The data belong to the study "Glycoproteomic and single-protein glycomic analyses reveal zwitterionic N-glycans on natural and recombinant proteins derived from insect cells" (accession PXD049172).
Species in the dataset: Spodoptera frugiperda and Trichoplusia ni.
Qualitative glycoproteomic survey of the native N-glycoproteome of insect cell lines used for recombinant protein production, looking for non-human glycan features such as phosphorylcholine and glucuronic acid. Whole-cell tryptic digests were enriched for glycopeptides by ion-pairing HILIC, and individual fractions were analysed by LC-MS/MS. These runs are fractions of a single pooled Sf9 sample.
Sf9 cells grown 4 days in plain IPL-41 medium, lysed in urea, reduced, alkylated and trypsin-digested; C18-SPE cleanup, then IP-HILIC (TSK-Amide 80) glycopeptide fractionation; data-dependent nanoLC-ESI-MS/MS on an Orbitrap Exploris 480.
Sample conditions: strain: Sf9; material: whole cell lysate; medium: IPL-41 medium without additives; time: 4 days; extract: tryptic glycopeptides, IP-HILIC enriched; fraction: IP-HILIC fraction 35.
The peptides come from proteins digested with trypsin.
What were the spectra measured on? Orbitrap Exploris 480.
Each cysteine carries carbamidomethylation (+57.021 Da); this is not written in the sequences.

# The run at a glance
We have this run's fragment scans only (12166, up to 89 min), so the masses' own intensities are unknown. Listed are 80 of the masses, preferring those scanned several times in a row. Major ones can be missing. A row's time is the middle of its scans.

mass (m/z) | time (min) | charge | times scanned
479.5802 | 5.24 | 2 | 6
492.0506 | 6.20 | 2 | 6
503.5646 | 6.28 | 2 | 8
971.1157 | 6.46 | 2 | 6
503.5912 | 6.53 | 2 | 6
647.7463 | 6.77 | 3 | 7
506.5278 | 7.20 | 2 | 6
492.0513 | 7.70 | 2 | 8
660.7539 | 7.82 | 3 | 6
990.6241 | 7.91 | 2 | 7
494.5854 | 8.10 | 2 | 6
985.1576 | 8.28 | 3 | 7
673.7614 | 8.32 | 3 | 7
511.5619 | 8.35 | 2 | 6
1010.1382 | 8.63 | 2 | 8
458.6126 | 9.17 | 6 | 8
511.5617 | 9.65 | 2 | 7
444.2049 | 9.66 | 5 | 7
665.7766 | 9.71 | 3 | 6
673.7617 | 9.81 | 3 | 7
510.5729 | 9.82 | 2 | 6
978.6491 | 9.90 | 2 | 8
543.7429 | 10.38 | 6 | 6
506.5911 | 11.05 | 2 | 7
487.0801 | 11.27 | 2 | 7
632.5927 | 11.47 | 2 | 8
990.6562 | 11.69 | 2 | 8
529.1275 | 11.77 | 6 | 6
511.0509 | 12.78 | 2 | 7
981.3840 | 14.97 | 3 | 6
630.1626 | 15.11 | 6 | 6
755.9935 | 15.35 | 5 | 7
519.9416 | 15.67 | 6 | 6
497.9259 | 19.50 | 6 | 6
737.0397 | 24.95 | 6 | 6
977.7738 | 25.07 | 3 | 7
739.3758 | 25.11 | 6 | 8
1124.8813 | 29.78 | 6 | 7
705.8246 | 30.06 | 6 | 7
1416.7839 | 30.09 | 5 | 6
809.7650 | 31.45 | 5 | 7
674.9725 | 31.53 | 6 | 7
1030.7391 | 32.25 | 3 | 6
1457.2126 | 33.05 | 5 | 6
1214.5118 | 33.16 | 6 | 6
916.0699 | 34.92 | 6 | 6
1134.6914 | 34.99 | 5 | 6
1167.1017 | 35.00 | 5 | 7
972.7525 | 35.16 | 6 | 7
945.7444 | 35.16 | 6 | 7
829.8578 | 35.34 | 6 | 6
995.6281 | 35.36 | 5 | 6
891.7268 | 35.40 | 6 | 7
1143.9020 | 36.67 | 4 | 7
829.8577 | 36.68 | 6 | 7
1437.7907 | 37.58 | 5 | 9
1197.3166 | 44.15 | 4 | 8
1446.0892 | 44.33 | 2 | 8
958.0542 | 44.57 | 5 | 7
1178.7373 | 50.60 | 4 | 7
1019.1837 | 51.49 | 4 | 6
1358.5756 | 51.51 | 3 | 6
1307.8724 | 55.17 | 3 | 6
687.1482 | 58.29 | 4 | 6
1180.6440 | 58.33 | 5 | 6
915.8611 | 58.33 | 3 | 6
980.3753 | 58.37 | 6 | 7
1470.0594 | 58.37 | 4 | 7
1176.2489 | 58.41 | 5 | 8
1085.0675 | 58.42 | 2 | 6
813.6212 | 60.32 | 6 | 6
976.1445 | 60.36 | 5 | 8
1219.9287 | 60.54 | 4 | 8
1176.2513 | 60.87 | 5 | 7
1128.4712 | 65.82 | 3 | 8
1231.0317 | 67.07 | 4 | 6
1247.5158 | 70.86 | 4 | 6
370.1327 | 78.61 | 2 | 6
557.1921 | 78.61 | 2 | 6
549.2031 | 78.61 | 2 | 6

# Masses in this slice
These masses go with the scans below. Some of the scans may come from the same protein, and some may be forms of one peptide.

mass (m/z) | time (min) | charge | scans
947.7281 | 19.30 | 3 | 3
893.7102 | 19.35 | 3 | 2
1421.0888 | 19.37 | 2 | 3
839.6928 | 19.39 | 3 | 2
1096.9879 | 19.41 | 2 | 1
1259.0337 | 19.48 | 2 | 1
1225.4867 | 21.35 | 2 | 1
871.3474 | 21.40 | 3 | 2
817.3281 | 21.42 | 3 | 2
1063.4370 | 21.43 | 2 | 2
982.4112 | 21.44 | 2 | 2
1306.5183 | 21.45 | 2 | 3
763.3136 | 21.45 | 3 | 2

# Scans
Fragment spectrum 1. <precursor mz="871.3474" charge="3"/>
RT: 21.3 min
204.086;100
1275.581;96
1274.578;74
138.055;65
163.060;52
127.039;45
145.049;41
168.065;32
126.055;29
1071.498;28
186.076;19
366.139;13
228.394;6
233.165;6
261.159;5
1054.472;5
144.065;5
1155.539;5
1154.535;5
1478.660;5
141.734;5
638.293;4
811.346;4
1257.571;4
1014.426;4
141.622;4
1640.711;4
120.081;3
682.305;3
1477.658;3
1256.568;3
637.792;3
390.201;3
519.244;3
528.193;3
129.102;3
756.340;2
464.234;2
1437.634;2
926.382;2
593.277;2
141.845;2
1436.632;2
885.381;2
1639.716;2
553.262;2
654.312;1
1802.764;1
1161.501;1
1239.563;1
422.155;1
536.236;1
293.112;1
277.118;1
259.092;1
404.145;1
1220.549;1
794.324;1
What each peak is:
* 553.262 = y4
* 261.159 = b2 +LF
* 390.201 = b3 +E
* 519.244 = b4 +E
* 682.305 = b5 +Y
* 811.346 = b6 +E
* 129.102 = y1-18
* 536.236 = y4-17
* 794.324 = y6-17
* 233.165 = a2
* 654.312 = a5
* 138.055 = HexNAc fragment
* 144.065 = HexNAc fragment
* 168.065 = HexNAc-2H2O
* 186.076 = HexNAc-H2O
* 204.086 = HexNAc
* 366.139 = HexHexNAc
* 528.193 = Hex2HexNAc
* 637.792 = Y1(2+)
* 1071.498 = Y0
* 1274.578 = Y1
* 1477.658 = Y2
* 1639.716 = Y3
* 259.092 = int(EE)
* 277.118 = int(FE)
* 293.112 = int(EY)
* 404.145 = int(EEY-18)
* 422.155 = int(EEY)
* 120.081 = immonium F
* 638.293 = Y1(2+) iso1
* 1275.581 = Y1 iso1
* 1478.660 = Y2 iso1
First choice: LFEEYEN(+1540.53)K
Posterior probability: 0.90

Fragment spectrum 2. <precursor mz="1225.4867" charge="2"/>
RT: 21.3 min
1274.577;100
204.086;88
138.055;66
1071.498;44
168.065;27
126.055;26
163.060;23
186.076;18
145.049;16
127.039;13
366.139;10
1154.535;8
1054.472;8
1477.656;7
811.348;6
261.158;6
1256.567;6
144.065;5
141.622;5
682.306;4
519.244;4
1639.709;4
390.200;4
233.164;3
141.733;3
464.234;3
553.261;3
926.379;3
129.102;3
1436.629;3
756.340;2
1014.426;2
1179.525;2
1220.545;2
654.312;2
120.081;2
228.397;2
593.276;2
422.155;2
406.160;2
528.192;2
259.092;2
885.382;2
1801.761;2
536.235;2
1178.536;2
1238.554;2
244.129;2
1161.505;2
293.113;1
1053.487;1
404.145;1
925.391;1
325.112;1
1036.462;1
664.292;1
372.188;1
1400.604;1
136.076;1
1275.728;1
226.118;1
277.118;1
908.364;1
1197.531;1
What each peak is:
* 553.261 = y4
* 261.158 = b2 +LF
* 390.200 = b3 +E
* 519.244 = b4 +E
* 682.306 = b5 +Y
* 811.348 = b6 +E
* 925.391 = b7 +N
* 129.102 = y1-18
* 244.129 = y2-17
* 536.235 = y4-17
* 372.188 = b3-18
* 664.292 = b5-18
* 908.364 = b7-17
* 233.164 = a2
* 654.312 = a5
* 138.055 = HexNAc fragment
* 144.065 = HexNAc fragment
* 168.065 = HexNAc-2H2O
* 186.076 = HexNAc-H2O
* 204.086 = HexNAc
* 366.139 = HexHexNAc
* 528.192 = Hex2HexNAc
* 1071.498 = Y0
* 1274.577 = Y1
* 1477.656 = Y2
* 1639.709 = Y3
* 1801.761 = Y4
* 259.092 = int(EE)
* 277.118 = int(FE)
* 293.113 = int(EY)
* 404.145 = int(EEY-18)
* 406.160 = int(FEE)
* 422.155 = int(EEY)
* 120.081 = immonium F
* 136.076 = immonium Y
First choice: LFEEYEN(+1378.48)K
Posterior probability: 0.90

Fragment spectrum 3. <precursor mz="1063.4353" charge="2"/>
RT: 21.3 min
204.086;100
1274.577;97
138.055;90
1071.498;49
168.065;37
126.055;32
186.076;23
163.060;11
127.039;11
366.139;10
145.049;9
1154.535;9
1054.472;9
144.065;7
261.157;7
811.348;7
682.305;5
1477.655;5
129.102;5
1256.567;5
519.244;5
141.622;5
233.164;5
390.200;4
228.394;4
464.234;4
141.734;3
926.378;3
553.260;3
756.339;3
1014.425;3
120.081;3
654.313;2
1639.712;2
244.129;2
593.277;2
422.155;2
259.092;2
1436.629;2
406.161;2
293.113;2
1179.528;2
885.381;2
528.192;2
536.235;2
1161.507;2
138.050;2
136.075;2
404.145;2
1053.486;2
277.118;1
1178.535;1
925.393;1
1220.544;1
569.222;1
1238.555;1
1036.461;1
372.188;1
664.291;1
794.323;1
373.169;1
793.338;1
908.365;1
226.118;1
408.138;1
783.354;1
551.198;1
What each peak is:
* 553.260 = y4
* 261.157 = b2 +LF
* 390.200 = b3 +E
* 519.244 = b4 +E
* 682.305 = b5 +Y
* 811.348 = b6 +E
* 925.393 = b7 +N
* 129.102 = y1-18
* 244.129 = y2-17
* 373.169 = y3-17
* 536.235 = y4-17
* 794.323 = y6-17
* 372.188 = b3-18
* 664.291 = b5-18
* 793.338 = b6-18
* 908.365 = b7-17
* 233.164 = a2
* 654.313 = a5
* 783.354 = a6
* 138.055 = HexNAc fragment
* 144.065 = HexNAc fragment
* 168.065 = HexNAc-2H2O
* 186.076 = HexNAc-H2O
* 204.086 = HexNAc
* 366.139 = HexHexNAc
* 528.192 = Hex2HexNAc
* 1071.498 = Y0
* 1274.577 = Y1
* 1477.655 = Y2
* 1639.712 = Y3
* 259.092 = int(EE)
* 277.118 = int(FE)
* 293.113 = int(EY)
* 404.145 = int(EEY-18)
* 406.161 = int(FEE)
* 422.155 = int(EEY)
* 551.198 = int(EEYE)
* 569.222 = int(FEEY)
* 120.081 = immonium F
* 136.075 = immonium Y
First choice: LFEEYEN(+1054.37)K
Posterior probability: 0.90

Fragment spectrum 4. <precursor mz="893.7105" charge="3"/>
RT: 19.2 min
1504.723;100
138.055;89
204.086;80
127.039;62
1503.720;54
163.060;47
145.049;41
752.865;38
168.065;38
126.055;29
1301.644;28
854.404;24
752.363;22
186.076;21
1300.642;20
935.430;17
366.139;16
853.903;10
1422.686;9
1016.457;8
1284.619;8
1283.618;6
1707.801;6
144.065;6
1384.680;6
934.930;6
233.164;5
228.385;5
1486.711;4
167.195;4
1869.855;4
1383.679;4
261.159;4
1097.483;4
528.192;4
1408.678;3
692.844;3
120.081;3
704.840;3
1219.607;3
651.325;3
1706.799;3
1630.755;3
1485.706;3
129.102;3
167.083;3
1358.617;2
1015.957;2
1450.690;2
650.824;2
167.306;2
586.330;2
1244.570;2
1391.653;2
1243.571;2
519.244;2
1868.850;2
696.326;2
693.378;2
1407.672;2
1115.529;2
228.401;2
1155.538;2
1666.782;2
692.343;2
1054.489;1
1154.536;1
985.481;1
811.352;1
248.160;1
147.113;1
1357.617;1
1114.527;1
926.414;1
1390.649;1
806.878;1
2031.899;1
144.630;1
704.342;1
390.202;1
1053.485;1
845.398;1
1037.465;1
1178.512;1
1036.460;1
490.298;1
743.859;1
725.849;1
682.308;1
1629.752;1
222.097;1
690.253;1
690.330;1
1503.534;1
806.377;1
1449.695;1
What each peak is:
* 147.113 = y1 +K
* 248.160 = y2 +T
* 490.298 = y4 +NK
* 261.159 = b2 +LF
* 390.202 = b3 +E
* 519.244 = b4 +E
* 682.308 = b5 +Y
* 811.352 = b6 +E
* 1053.485 = b8 +NK
* 1154.536 = b9 +T
* 129.102 = y1-18
* 1036.460 = b8-17
* 233.164 = a2
* 138.055 = HexNAc fragment
* 144.065 = HexNAc fragment
* 168.065 = HexNAc-2H2O
* 186.076 = HexNAc-H2O
* 204.086 = HexNAc
* 366.139 = HexHexNAc
* 528.192 = Hex2HexNAc
* 650.824 = Y0(2+)
* 752.363 = Y1(2+)
* 853.903 = Y2(2+)
* 934.930 = Y3(2+)
* 1015.957 = Y4(2+)
* 1300.642 = Y0
* 1503.720 = Y1
* 1706.799 = Y2
* 1868.850 = Y3
* 120.081 = immonium F
* 651.325 = Y0(2+) iso1
* 752.865 = Y1(2+) iso1
* 1037.465 = b8-17 iso1
* 1054.489 = b8 iso1
* 1155.538 = b9 iso1
* 1301.644 = Y0 iso1
First choice: LFEEYEN(+1378.48)KTK
Posterior probability: 0.90

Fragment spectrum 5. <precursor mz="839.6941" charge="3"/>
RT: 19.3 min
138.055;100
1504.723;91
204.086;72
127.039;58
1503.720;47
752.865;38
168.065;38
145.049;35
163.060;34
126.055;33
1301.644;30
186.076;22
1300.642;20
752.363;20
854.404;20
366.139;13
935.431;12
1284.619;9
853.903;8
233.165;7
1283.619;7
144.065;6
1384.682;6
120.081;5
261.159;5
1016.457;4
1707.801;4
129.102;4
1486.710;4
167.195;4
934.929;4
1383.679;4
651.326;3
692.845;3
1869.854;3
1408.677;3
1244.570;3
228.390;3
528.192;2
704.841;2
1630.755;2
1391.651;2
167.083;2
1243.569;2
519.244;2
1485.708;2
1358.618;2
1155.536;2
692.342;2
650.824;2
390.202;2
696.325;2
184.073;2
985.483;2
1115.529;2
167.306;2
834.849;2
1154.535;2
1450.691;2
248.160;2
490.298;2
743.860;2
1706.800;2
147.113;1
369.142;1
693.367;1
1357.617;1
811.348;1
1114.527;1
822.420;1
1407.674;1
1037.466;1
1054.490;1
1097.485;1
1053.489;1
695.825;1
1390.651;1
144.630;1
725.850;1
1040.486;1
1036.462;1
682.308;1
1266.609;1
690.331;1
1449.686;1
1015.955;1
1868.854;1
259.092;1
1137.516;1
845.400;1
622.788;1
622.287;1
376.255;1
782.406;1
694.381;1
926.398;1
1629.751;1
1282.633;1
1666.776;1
What each peak is:
* 147.113 = y1 +K
* 248.160 = y2 +T
* 376.255 = y3 +K
* 490.298 = y4 +N
* 782.406 = y6 +YE
* 1040.486 = y8 +EE
* 261.159 = b2 +LF
* 390.202 = b3 +E
* 519.244 = b4 +E
* 682.308 = b5 +Y
* 811.348 = b6 +E
* 1053.489 = b8 +NK
* 1154.535 = b9 +T
* 129.102 = y1-18
* 1036.462 = b8-17
* 1137.516 = b9-17
* 233.165 = a2
* 138.055 = HexNAc fragment
* 144.065 = HexNAc fragment
* 168.065 = HexNAc-2H2O
* 186.076 = HexNAc-H2O
* 204.086 = HexNAc
* 366.139 = HexHexNAc
* 528.192 = Hex2HexNAc
* 650.824 = Y0(2+)
* 752.363 = Y1(2+)
* 853.903 = Y2(2+)
* 934.929 = Y3(2+)
* 1015.955 = Y4(2+)
* 1300.642 = Y0
* 1503.720 = Y1
* 1706.800 = Y2
* 1868.854 = Y3
* 259.092 = int(EE)
* 120.081 = immonium F
* 1037.466 = b8-17 iso1
* 1054.490 = b8 iso1
* 1155.536 = b9 iso1
* 1301.644 = Y0 iso1
First choice: LFEEYEN(+1216.42)KTK
Posterior probability: 0.90

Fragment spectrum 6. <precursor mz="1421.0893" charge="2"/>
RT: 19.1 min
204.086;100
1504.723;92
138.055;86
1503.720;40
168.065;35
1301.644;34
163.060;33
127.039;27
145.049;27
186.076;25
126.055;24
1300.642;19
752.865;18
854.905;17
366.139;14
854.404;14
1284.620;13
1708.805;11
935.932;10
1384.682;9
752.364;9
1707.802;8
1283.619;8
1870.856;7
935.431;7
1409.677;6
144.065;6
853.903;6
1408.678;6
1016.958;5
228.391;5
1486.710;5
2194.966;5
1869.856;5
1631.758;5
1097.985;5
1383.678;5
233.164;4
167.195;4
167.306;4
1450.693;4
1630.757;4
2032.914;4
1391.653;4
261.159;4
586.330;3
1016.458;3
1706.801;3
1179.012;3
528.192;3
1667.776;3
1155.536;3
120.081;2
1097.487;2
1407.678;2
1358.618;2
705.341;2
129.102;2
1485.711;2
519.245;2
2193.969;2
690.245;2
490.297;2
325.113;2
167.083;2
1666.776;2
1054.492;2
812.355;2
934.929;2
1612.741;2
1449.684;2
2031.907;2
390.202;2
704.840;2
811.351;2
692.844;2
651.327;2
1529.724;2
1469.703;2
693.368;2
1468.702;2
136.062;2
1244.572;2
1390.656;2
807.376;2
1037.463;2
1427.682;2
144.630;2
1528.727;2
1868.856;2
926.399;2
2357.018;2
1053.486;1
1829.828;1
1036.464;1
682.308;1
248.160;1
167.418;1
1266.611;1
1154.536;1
What each peak is:
* 248.160 = y2 +TK
* 490.297 = y4 +NK
* 261.159 = b2 +LF
* 390.202 = b3 +E
* 519.245 = b4 +E
* 682.308 = b5 +Y
* 811.351 = b6 +E
* 1053.486 = b8 +NK
* 1154.536 = b9 +T
* 129.102 = y1-18
* 1036.464 = b8-17
* 233.164 = a2
* 138.055 = HexNAc fragment
* 144.065 = HexNAc fragment
* 168.065 = HexNAc-2H2O
* 186.076 = HexNAc-H2O
* 204.086 = HexNAc
* 366.139 = HexHexNAc
* 528.192 = Hex2HexNAc
* 752.364 = Y1(2+)
* 853.903 = Y2(2+)
* 934.929 = Y3(2+)
* 1300.642 = Y0
* 1503.720 = Y1
* 1706.801 = Y2
* 1868.856 = Y3
* 120.081 = immonium F
* 1037.463 = b8-17 iso1
* 1054.492 = b8 iso1
First choice: LFEEYEN(+1540.53)KTK
Posterior probability: 0.90

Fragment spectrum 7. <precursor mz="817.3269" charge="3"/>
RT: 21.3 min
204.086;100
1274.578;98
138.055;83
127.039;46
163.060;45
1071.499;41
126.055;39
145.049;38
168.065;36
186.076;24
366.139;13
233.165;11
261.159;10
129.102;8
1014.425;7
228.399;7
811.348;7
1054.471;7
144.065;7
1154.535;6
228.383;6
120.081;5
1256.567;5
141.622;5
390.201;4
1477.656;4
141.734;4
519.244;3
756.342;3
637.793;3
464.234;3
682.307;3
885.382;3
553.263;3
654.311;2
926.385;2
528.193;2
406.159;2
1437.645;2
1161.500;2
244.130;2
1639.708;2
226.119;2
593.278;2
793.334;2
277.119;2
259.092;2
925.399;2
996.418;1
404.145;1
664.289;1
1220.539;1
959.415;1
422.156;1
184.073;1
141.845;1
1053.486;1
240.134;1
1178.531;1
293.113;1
What each peak is:
* 553.263 = y4
* 261.159 = b2 +LF
* 390.201 = b3 +E
* 519.244 = b4 +E
* 682.307 = b5 +Y
* 811.348 = b6 +E
* 925.399 = b7 +N
* 129.102 = y1-18
* 244.130 = y2-17
* 793.334 = b6-18
* 233.165 = a2
* 654.311 = a5
* 138.055 = HexNAc fragment
* 144.065 = HexNAc fragment
* 168.065 = HexNAc-2H2O
* 186.076 = HexNAc-H2O
* 204.086 = HexNAc
* 366.139 = HexHexNAc
* 528.193 = Hex2HexNAc
* 637.793 = Y1(2+)
* 1071.499 = Y0
* 1274.578 = Y1
* 1477.656 = Y2
* 1639.708 = Y3
* 259.092 = int(EE)
* 277.119 = int(FE)
* 293.113 = int(EY)
* 404.145 = int(EEY-18)
* 406.159 = int(FEE)
* 422.156 = int(EEY)
* 120.081 = immonium F
First choice: LFEEYEN(+1378.48)K
Posterior probability: 0.90

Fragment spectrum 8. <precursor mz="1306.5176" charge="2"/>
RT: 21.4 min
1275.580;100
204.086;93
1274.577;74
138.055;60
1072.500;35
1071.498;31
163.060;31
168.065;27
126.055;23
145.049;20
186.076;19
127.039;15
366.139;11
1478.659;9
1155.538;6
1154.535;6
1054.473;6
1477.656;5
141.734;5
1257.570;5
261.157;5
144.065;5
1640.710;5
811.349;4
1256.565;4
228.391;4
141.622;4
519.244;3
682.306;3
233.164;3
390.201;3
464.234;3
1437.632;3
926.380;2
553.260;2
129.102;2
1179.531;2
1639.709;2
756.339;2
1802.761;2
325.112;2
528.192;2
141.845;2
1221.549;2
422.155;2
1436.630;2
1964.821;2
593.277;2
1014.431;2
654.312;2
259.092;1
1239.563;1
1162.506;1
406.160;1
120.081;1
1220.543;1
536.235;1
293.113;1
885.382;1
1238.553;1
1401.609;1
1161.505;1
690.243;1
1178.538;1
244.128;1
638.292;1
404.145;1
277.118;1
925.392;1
What each peak is:
* 553.260 = y4
* 261.157 = b2 +LF
* 390.201 = b3 +E
* 519.244 = b4 +E
* 682.306 = b5 +Y
* 811.349 = b6 +E
* 925.392 = b7 +N
* 129.102 = y1-18
* 244.128 = y2-17
* 536.235 = y4-17
* 233.164 = a2
* 654.312 = a5
* 138.055 = HexNAc fragment
* 144.065 = HexNAc fragment
* 168.065 = HexNAc-2H2O
* 186.076 = HexNAc-H2O
* 204.086 = HexNAc
* 366.139 = HexHexNAc
* 528.192 = Hex2HexNAc
* 1071.498 = Y0
* 1274.577 = Y1
* 1477.656 = Y2
* 1639.709 = Y3
* 259.092 = int(EE)
* 277.118 = int(FE)
* 293.113 = int(EY)
* 404.145 = int(EEY-18)
* 406.160 = int(FEE)
* 422.155 = int(EEY)
* 120.081 = immonium F
* 1072.500 = Y0 iso1
* 1275.580 = Y1 iso1
First choice: LFEEYEN(+1540.53)K
Posterior probability: 0.90

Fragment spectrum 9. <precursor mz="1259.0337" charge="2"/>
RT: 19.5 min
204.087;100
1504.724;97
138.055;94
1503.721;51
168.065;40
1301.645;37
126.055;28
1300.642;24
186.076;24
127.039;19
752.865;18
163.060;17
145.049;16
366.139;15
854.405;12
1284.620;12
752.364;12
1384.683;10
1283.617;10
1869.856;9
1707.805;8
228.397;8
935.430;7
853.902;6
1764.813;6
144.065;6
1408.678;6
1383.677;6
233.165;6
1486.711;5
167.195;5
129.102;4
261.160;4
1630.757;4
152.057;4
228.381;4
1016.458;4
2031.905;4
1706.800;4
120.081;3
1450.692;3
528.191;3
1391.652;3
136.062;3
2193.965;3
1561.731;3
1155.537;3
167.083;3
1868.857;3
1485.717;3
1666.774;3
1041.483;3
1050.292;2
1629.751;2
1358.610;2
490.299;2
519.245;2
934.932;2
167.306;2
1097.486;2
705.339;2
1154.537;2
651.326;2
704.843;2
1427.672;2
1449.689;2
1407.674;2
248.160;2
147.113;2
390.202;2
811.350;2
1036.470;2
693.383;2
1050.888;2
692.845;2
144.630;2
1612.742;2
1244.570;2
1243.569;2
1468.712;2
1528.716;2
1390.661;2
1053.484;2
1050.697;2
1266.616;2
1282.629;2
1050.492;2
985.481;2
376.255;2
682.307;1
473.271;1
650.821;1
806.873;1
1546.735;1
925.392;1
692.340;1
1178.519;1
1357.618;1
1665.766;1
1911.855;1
What each peak is:
* 147.113 = y1 +K
* 248.160 = y2 +T
* 376.255 = y3 +K
* 490.299 = y4 +N
* 261.160 = b2 +LF
* 390.202 = b3 +E
* 519.245 = b4 +E
* 682.307 = b5 +Y
* 811.350 = b6 +E
* 925.392 = b7 +N
* 1053.484 = b8 +K
* 1154.537 = b9 +T
* 129.102 = y1-18
* 473.271 = y4-17
* 1036.470 = b8-17
* 233.165 = a2
* 138.055 = HexNAc fragment
* 144.065 = HexNAc fragment
* 168.065 = HexNAc-2H2O
* 186.076 = HexNAc-H2O
* 204.087 = HexNAc
* 366.139 = HexHexNAc
* 528.191 = Hex2HexNAc
* 650.821 = Y0(2+)
* 752.364 = Y1(2+)
* 853.902 = Y2(2+)
* 934.932 = Y3(2+)
* 1300.642 = Y0
* 1503.721 = Y1
* 1706.800 = Y2
* 1868.857 = Y3
* 120.081 = immonium F
* 651.326 = Y0(2+) iso1
* 752.865 = Y1(2+) iso1
* 854.405 = Y2(2+) iso1
* 1155.537 = b9 iso1
* 1301.645 = Y0 iso1
First choice: LFEEYEN(+1216.42)KTK
Posterior probability: 0.90

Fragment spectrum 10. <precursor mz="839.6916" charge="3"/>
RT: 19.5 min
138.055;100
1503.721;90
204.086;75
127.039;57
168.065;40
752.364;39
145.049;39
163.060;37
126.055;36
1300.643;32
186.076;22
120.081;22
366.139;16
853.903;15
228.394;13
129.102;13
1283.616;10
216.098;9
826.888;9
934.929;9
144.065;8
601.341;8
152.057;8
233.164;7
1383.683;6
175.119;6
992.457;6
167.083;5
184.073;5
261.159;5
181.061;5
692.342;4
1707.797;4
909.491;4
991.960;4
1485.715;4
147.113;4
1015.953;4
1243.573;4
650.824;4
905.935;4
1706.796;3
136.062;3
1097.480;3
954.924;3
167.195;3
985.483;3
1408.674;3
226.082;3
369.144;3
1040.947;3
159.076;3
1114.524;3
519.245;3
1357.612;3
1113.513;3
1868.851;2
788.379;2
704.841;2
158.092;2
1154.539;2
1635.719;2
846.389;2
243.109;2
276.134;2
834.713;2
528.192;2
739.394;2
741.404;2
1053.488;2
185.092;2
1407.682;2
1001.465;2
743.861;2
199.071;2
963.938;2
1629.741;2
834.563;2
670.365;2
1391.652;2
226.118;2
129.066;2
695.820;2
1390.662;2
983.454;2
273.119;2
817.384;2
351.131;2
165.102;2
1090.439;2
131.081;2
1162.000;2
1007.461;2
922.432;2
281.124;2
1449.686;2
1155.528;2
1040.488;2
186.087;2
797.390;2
What each peak is:
* 147.113 = y1 +K
* 1040.488 = y8
* 261.159 = b2 +LF
* 519.245 = b4 +EE
* 1053.488 = b8
* 1154.539 = b9 +T
* 129.102 = y1-18
* 233.164 = a2
* 138.055 = HexNAc fragment
* 144.065 = HexNAc fragment
* 168.065 = HexNAc-2H2O
* 186.076 = HexNAc-H2O
* 204.086 = HexNAc
* 366.139 = HexHexNAc
* 528.192 = Hex2HexNAc
* 650.824 = Y0(2+)
* 752.364 = Y1(2+)
* 853.903 = Y2(2+)
* 934.929 = Y3(2+)
* 1015.953 = Y4(2+)
* 1300.643 = Y0
* 1503.721 = Y1
* 1706.796 = Y2
* 1868.851 = Y3
* 120.081 = immonium F
* 1707.797 = Y2 iso1
First choice: LFEEYEN(+1216.42)KTK
Posterior probability: 0.90

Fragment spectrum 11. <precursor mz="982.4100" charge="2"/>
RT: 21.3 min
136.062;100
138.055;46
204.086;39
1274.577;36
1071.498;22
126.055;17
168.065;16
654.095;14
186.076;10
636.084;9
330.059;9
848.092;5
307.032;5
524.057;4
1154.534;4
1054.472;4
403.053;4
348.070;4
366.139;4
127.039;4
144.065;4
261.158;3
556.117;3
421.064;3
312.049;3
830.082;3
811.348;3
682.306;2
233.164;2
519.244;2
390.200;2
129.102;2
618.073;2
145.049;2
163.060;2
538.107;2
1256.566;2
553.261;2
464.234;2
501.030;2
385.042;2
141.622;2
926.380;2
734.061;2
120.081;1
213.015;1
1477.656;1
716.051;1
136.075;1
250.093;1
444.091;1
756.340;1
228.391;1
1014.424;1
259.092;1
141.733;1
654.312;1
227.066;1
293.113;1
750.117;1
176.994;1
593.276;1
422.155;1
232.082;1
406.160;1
What each peak is:
* 553.261 = y4
* 261.158 = b2 +LF
* 390.200 = b3 +E
* 519.244 = b4 +E
* 682.306 = b5 +Y
* 811.348 = b6 +E
* 129.102 = y1-18
* 233.164 = a2
* 654.312 = a5
* 138.055 = HexNAc fragment
* 144.065 = HexNAc fragment
* 168.065 = HexNAc-2H2O
* 186.076 = HexNAc-H2O
* 204.086 = HexNAc
* 366.139 = HexHexNAc
* 1071.498 = Y0
* 1274.577 = Y1
* 1477.656 = Y2
* 259.092 = int(EE)
* 293.113 = int(EY)
* 406.160 = int(FEE)
* 422.155 = int(EEY)
* 120.081 = immonium F
* 136.075 = immonium Y
First choice: LFEEYEN(+892.32)K
Posterior probability: 0.90

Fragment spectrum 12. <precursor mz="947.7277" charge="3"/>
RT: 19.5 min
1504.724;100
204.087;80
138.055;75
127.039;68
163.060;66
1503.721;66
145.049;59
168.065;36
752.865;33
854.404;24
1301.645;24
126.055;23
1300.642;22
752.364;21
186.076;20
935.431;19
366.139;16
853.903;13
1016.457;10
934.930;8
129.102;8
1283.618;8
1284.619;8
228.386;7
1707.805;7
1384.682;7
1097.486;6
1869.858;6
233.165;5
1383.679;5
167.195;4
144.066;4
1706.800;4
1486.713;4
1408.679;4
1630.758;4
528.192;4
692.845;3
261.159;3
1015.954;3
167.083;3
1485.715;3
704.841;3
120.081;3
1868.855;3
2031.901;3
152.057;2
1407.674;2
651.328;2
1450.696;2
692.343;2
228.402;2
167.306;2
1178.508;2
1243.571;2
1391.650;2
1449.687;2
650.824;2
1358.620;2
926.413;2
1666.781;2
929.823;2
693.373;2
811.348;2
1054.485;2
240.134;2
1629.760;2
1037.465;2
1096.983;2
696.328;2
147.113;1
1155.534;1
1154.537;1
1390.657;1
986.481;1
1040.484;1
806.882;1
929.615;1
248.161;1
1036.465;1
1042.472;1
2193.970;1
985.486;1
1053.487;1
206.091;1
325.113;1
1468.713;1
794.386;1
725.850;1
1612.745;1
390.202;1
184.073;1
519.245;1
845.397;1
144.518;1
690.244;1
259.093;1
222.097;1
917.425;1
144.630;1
What each peak is:
* 147.113 = y1 +K
* 248.161 = y2 +T
* 1040.484 = y8
* 261.159 = b2 +LF
* 390.202 = b3 +E
* 519.245 = b4 +E
* 811.348 = b6 +YE
* 1053.487 = b8 +NK
* 1154.537 = b9 +T
* 129.102 = y1-18
* 1036.465 = b8-17
* 233.165 = a2
* 138.055 = HexNAc fragment
* 144.066 = HexNAc fragment
* 168.065 = HexNAc-2H2O
* 186.076 = HexNAc-H2O
* 204.087 = HexNAc
* 366.139 = HexHexNAc
* 528.192 = Hex2HexNAc
* 650.824 = Y0(2+)
* 752.364 = Y1(2+)
* 853.903 = Y2(2+)
* 934.930 = Y3(2+)
* 1015.954 = Y4(2+)
* 1096.983 = Y5(2+)
* 1300.642 = Y0
* 1503.721 = Y1
* 1706.800 = Y2
* 1868.855 = Y3
* 259.093 = int(EE)
* 120.081 = immonium F
* 651.328 = Y0(2+) iso1
* 752.865 = Y1(2+) iso1
* 854.404 = Y2(2+) iso1
* 1037.465 = b8-17 iso1
* 1054.485 = b8 iso1
* 1155.534 = b9 iso1
* 1301.645 = Y0 iso1
* 1504.724 = Y1 iso1
* 1707.805 = Y2 iso1
First choice: LFEEYEN(+1540.53)KTK
Posterior probability: 0.90

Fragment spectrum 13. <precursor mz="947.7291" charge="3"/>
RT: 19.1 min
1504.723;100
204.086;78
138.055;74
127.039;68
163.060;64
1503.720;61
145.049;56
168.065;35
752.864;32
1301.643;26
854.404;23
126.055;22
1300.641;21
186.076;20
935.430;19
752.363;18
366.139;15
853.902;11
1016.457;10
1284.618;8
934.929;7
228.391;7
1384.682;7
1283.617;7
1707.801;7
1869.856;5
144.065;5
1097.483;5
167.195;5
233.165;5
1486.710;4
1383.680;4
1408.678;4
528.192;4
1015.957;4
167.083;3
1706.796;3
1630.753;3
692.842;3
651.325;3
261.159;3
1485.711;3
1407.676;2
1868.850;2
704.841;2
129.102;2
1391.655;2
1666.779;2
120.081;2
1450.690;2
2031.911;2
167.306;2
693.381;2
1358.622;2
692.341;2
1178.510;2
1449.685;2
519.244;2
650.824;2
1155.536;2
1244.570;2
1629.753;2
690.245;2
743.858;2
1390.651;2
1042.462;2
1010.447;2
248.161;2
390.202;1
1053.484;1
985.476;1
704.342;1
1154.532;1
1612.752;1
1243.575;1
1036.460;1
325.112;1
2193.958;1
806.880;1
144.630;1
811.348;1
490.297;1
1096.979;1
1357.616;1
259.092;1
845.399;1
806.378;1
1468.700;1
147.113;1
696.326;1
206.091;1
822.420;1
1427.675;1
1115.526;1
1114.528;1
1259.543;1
What each peak is:
* 147.113 = y1 +K
* 248.161 = y2 +T
* 490.297 = y4 +NK
* 261.159 = b2 +LF
* 390.202 = b3 +E
* 519.244 = b4 +E
* 811.348 = b6 +YE
* 1053.484 = b8 +NK
* 1154.532 = b9 +T
* 129.102 = y1-18
* 1036.460 = b8-17
* 233.165 = a2
* 138.055 = HexNAc fragment
* 144.065 = HexNAc fragment
* 168.065 = HexNAc-2H2O
* 186.076 = HexNAc-H2O
* 204.086 = HexNAc
* 366.139 = HexHexNAc
* 528.192 = Hex2HexNAc
* 650.824 = Y0(2+)
* 752.363 = Y1(2+)
* 853.902 = Y2(2+)
* 934.929 = Y3(2+)
* 1015.957 = Y4(2+)
* 1096.979 = Y5(2+)
* 1300.641 = Y0
* 1503.720 = Y1
* 1706.796 = Y2
* 1868.850 = Y3
* 259.092 = int(EE)
* 120.081 = immonium F
* 651.325 = Y0(2+) iso1
* 752.864 = Y1(2+) iso1
* 1155.536 = b9 iso1
* 1301.643 = Y0 iso1
* 1504.723 = Y1 iso1
* 1869.856 = Y3 iso1
First choice: LFEEYEN(+1540.53)KTK
Posterior probability: 0.90

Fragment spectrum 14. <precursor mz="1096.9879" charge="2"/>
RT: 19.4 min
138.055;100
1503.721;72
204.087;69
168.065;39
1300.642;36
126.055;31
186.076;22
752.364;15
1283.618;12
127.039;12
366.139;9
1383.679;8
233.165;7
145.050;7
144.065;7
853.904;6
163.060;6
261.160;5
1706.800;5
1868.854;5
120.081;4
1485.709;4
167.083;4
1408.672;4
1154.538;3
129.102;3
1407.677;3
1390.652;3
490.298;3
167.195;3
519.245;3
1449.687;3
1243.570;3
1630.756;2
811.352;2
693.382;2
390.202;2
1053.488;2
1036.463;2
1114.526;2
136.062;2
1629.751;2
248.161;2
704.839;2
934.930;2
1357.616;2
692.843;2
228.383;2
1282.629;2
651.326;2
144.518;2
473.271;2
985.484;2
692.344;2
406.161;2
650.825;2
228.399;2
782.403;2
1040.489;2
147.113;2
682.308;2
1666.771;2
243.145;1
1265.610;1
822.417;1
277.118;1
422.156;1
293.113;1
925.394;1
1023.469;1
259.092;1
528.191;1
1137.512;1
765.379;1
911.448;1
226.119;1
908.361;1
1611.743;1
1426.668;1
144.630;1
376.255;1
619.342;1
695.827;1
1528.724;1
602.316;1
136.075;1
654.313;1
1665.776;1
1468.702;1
What each peak is:
* 147.113 = y1 +K
* 248.161 = y2 +T
* 376.255 = y3 +K
* 490.298 = y4 +N
* 619.342 = y5 +E
* 782.403 = y6 +Y
* 911.448 = y7 +E
* 1040.489 = y8 +E
* 261.160 = b2 +LF
* 390.202 = b3 +E
* 519.245 = b4 +E
* 682.308 = b5 +Y
* 811.352 = b6 +E
* 925.394 = b7 +N
* 1053.488 = b8 +K
* 1154.538 = b9 +T
* 129.102 = y1-18
* 473.271 = y4-17
* 602.316 = y5-17
* 765.379 = y6-17
* 1023.469 = y8-17
* 908.361 = b7-17
* 1036.463 = b8-17
* 1137.512 = b9-17
* 233.165 = a2
* 654.313 = a5
* 138.055 = HexNAc fragment
* 144.065 = HexNAc fragment
* 168.065 = HexNAc-2H2O
* 186.076 = HexNAc-H2O
* 204.087 = HexNAc
* 366.139 = HexHexNAc
* 528.191 = Hex2HexNAc
* 650.825 = Y0(2+)
* 752.364 = Y1(2+)
* 853.904 = Y2(2+)
* 934.930 = Y3(2+)
* 1300.642 = Y0
* 1503.721 = Y1
* 1706.800 = Y2
* 1868.854 = Y3
* 243.145 = int(NK)
* 259.092 = int(EE)
* 277.118 = int(FE)
* 293.113 = int(EY)
* 406.161 = int(FEE)
* 422.156 = int(EEY)
* 120.081 = immonium F
* 136.075 = immonium Y
* 651.326 = Y0(2+) iso1
First choice: LFEEYEN(+892.32)KTK
Posterior probability: 0.90

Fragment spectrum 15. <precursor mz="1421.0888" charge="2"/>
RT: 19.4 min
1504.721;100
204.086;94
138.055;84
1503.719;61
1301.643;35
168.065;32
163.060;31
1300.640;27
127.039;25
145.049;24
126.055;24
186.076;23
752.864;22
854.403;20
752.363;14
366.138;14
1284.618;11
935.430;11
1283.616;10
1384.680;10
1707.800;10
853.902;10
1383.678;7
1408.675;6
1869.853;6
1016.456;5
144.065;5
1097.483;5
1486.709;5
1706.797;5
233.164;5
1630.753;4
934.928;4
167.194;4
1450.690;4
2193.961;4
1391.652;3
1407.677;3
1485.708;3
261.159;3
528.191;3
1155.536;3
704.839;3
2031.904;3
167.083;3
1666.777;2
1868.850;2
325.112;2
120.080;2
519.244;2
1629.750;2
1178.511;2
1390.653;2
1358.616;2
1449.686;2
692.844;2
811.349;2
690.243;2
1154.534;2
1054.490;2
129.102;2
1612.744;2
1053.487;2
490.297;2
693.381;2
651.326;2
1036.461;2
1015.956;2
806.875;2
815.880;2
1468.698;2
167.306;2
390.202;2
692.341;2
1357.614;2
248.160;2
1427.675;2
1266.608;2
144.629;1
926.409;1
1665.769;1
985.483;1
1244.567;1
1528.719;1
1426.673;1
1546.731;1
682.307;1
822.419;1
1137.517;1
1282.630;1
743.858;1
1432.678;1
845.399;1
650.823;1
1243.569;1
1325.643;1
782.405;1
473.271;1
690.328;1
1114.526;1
What each peak is:
* 248.160 = y2 +TK
* 490.297 = y4 +NK
* 782.405 = y6 +YE
* 261.159 = b2 +LF
* 390.202 = b3 +E
* 519.244 = b4 +E
* 682.307 = b5 +Y
* 811.349 = b6 +E
* 1053.487 = b8 +NK
* 1154.534 = b9 +T
* 129.102 = y1-18
* 473.271 = y4-17
* 1036.461 = b8-17
* 1137.517 = b9-17
* 233.164 = a2
* 138.055 = HexNAc fragment
* 144.065 = HexNAc fragment
* 168.065 = HexNAc-2H2O
* 186.076 = HexNAc-H2O
* 204.086 = HexNAc
* 366.138 = HexHexNAc
* 528.191 = Hex2HexNAc
* 650.823 = Y0(2+)
* 752.363 = Y1(2+)
* 853.902 = Y2(2+)
* 934.928 = Y3(2+)
* 1015.956 = Y4(2+)
* 1300.640 = Y0
* 1503.719 = Y1
* 1706.797 = Y2
* 1868.850 = Y3
* 120.080 = immonium F
* 651.326 = Y0(2+) iso1
* 752.864 = Y1(2+) iso1
* 854.403 = Y2(2+) iso1
* 1054.490 = b8 iso1
* 1155.536 = b9 iso1
* 1301.643 = Y0 iso1
* 1504.721 = Y1 iso1
First choice: LFEEYEN(+1540.53)KTK
Posterior probability: 0.90

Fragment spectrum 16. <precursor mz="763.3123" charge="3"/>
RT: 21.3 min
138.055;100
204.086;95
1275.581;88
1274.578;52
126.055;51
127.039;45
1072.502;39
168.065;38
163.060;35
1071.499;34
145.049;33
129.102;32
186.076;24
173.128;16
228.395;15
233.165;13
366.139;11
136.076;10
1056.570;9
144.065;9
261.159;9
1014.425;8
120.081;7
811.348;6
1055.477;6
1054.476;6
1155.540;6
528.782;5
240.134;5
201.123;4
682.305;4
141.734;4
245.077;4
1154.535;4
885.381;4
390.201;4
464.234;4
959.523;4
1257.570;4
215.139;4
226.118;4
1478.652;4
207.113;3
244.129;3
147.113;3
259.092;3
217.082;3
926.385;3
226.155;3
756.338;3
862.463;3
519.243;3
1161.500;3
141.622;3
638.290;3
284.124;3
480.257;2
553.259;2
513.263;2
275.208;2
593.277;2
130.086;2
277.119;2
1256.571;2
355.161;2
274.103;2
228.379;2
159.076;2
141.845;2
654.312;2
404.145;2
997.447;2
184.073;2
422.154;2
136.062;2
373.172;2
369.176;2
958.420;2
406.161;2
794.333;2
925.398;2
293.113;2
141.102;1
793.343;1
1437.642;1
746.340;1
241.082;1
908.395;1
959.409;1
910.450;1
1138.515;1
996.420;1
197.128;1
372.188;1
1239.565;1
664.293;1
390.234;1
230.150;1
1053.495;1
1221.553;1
What each peak is:
* 147.113 = y1 +K
* 553.259 = y4 +YEN
* 958.420 = y7 +FEE
* 261.159 = b2 +LF
* 390.201 = b3 +E
* 519.243 = b4 +E
* 682.305 = b5 +Y
* 811.348 = b6 +E
* 925.398 = b7 +N
* 129.102 = y1-18
* 130.086 = y1-17
* 244.129 = y2-17
* 373.172 = y3-17
* 372.188 = b3-18
* 664.293 = b5-18
* 793.343 = b6-18
* 233.165 = a2
* 654.312 = a5
* 138.055 = HexNAc fragment
* 144.065 = HexNAc fragment
* 168.065 = HexNAc-2H2O
* 186.076 = HexNAc-H2O
* 204.086 = HexNAc
* 366.139 = HexHexNAc
* 1071.499 = Y0
* 1274.578 = Y1
* 241.082 = int(EE-18)
* 259.092 = int(EE)
* 277.119 = int(FE)
* 293.113 = int(EY)
* 404.145 = int(EEY-18)
* 406.161 = int(FEE)
* 422.154 = int(EEY)
* 120.081 = immonium F
* 136.076 = immonium Y
* 1072.502 = Y0 iso1
First choice: LFEEYEN(+1216.42)K
Posterior probability: 0.90

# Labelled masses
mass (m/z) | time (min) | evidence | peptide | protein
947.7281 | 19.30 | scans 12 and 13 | LFEEYEN(+1540.53)KTK | Carboxypeptidase (A0A9R0DCT5)
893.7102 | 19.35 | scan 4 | LFEEYEN(+1378.48)KTK | Carboxypeptidase (A0A9R0DCT5)
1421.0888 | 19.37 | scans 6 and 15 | LFEEYEN(+1540.53)KTK | Carboxypeptidase (A0A9R0DCT5)
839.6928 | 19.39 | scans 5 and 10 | LFEEYEN(+1216.42)KTK | Carboxypeptidase (A0A9R0DCT5)
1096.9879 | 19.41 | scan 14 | LFEEYEN(+892.32)KTK | Carboxypeptidase (A0A9R0DCT5)
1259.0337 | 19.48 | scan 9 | LFEEYEN(+1216.42)KTK | Carboxypeptidase (A0A9R0DCT5)
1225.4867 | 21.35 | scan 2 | LFEEYEN(+1378.48)K | Carboxypeptidase (A0A9R0DCT5)
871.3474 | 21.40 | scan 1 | LFEEYEN(+1540.53)K | Carboxypeptidase (A0A9R0DCT5)
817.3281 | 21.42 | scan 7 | LFEEYEN(+1378.48)K | Carboxypeptidase (A0A9R0DCT5)
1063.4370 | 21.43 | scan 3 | LFEEYEN(+1054.37)K | Carboxypeptidase (A0A9R0DCT5)
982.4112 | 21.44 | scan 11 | LFEEYEN(+892.32)K | Carboxypeptidase (A0A9R0DCT5)
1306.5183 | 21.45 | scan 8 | LFEEYEN(+1540.53)K | Carboxypeptidase (A0A9R0DCT5)
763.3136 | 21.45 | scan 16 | LFEEYEN(+1216.42)K | Carboxypeptidase (A0A9R0DCT5)

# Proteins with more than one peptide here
- Scans 1, 2, 3, 4, 5, 6, 7, 8, 9, 10, 11, 12, 13, 14, 15 and 16: 2 peptides of Carboxypeptidase (LOC118274807, A0A9R0DCT5). These scans cover residues 263-272 of its 477 residues.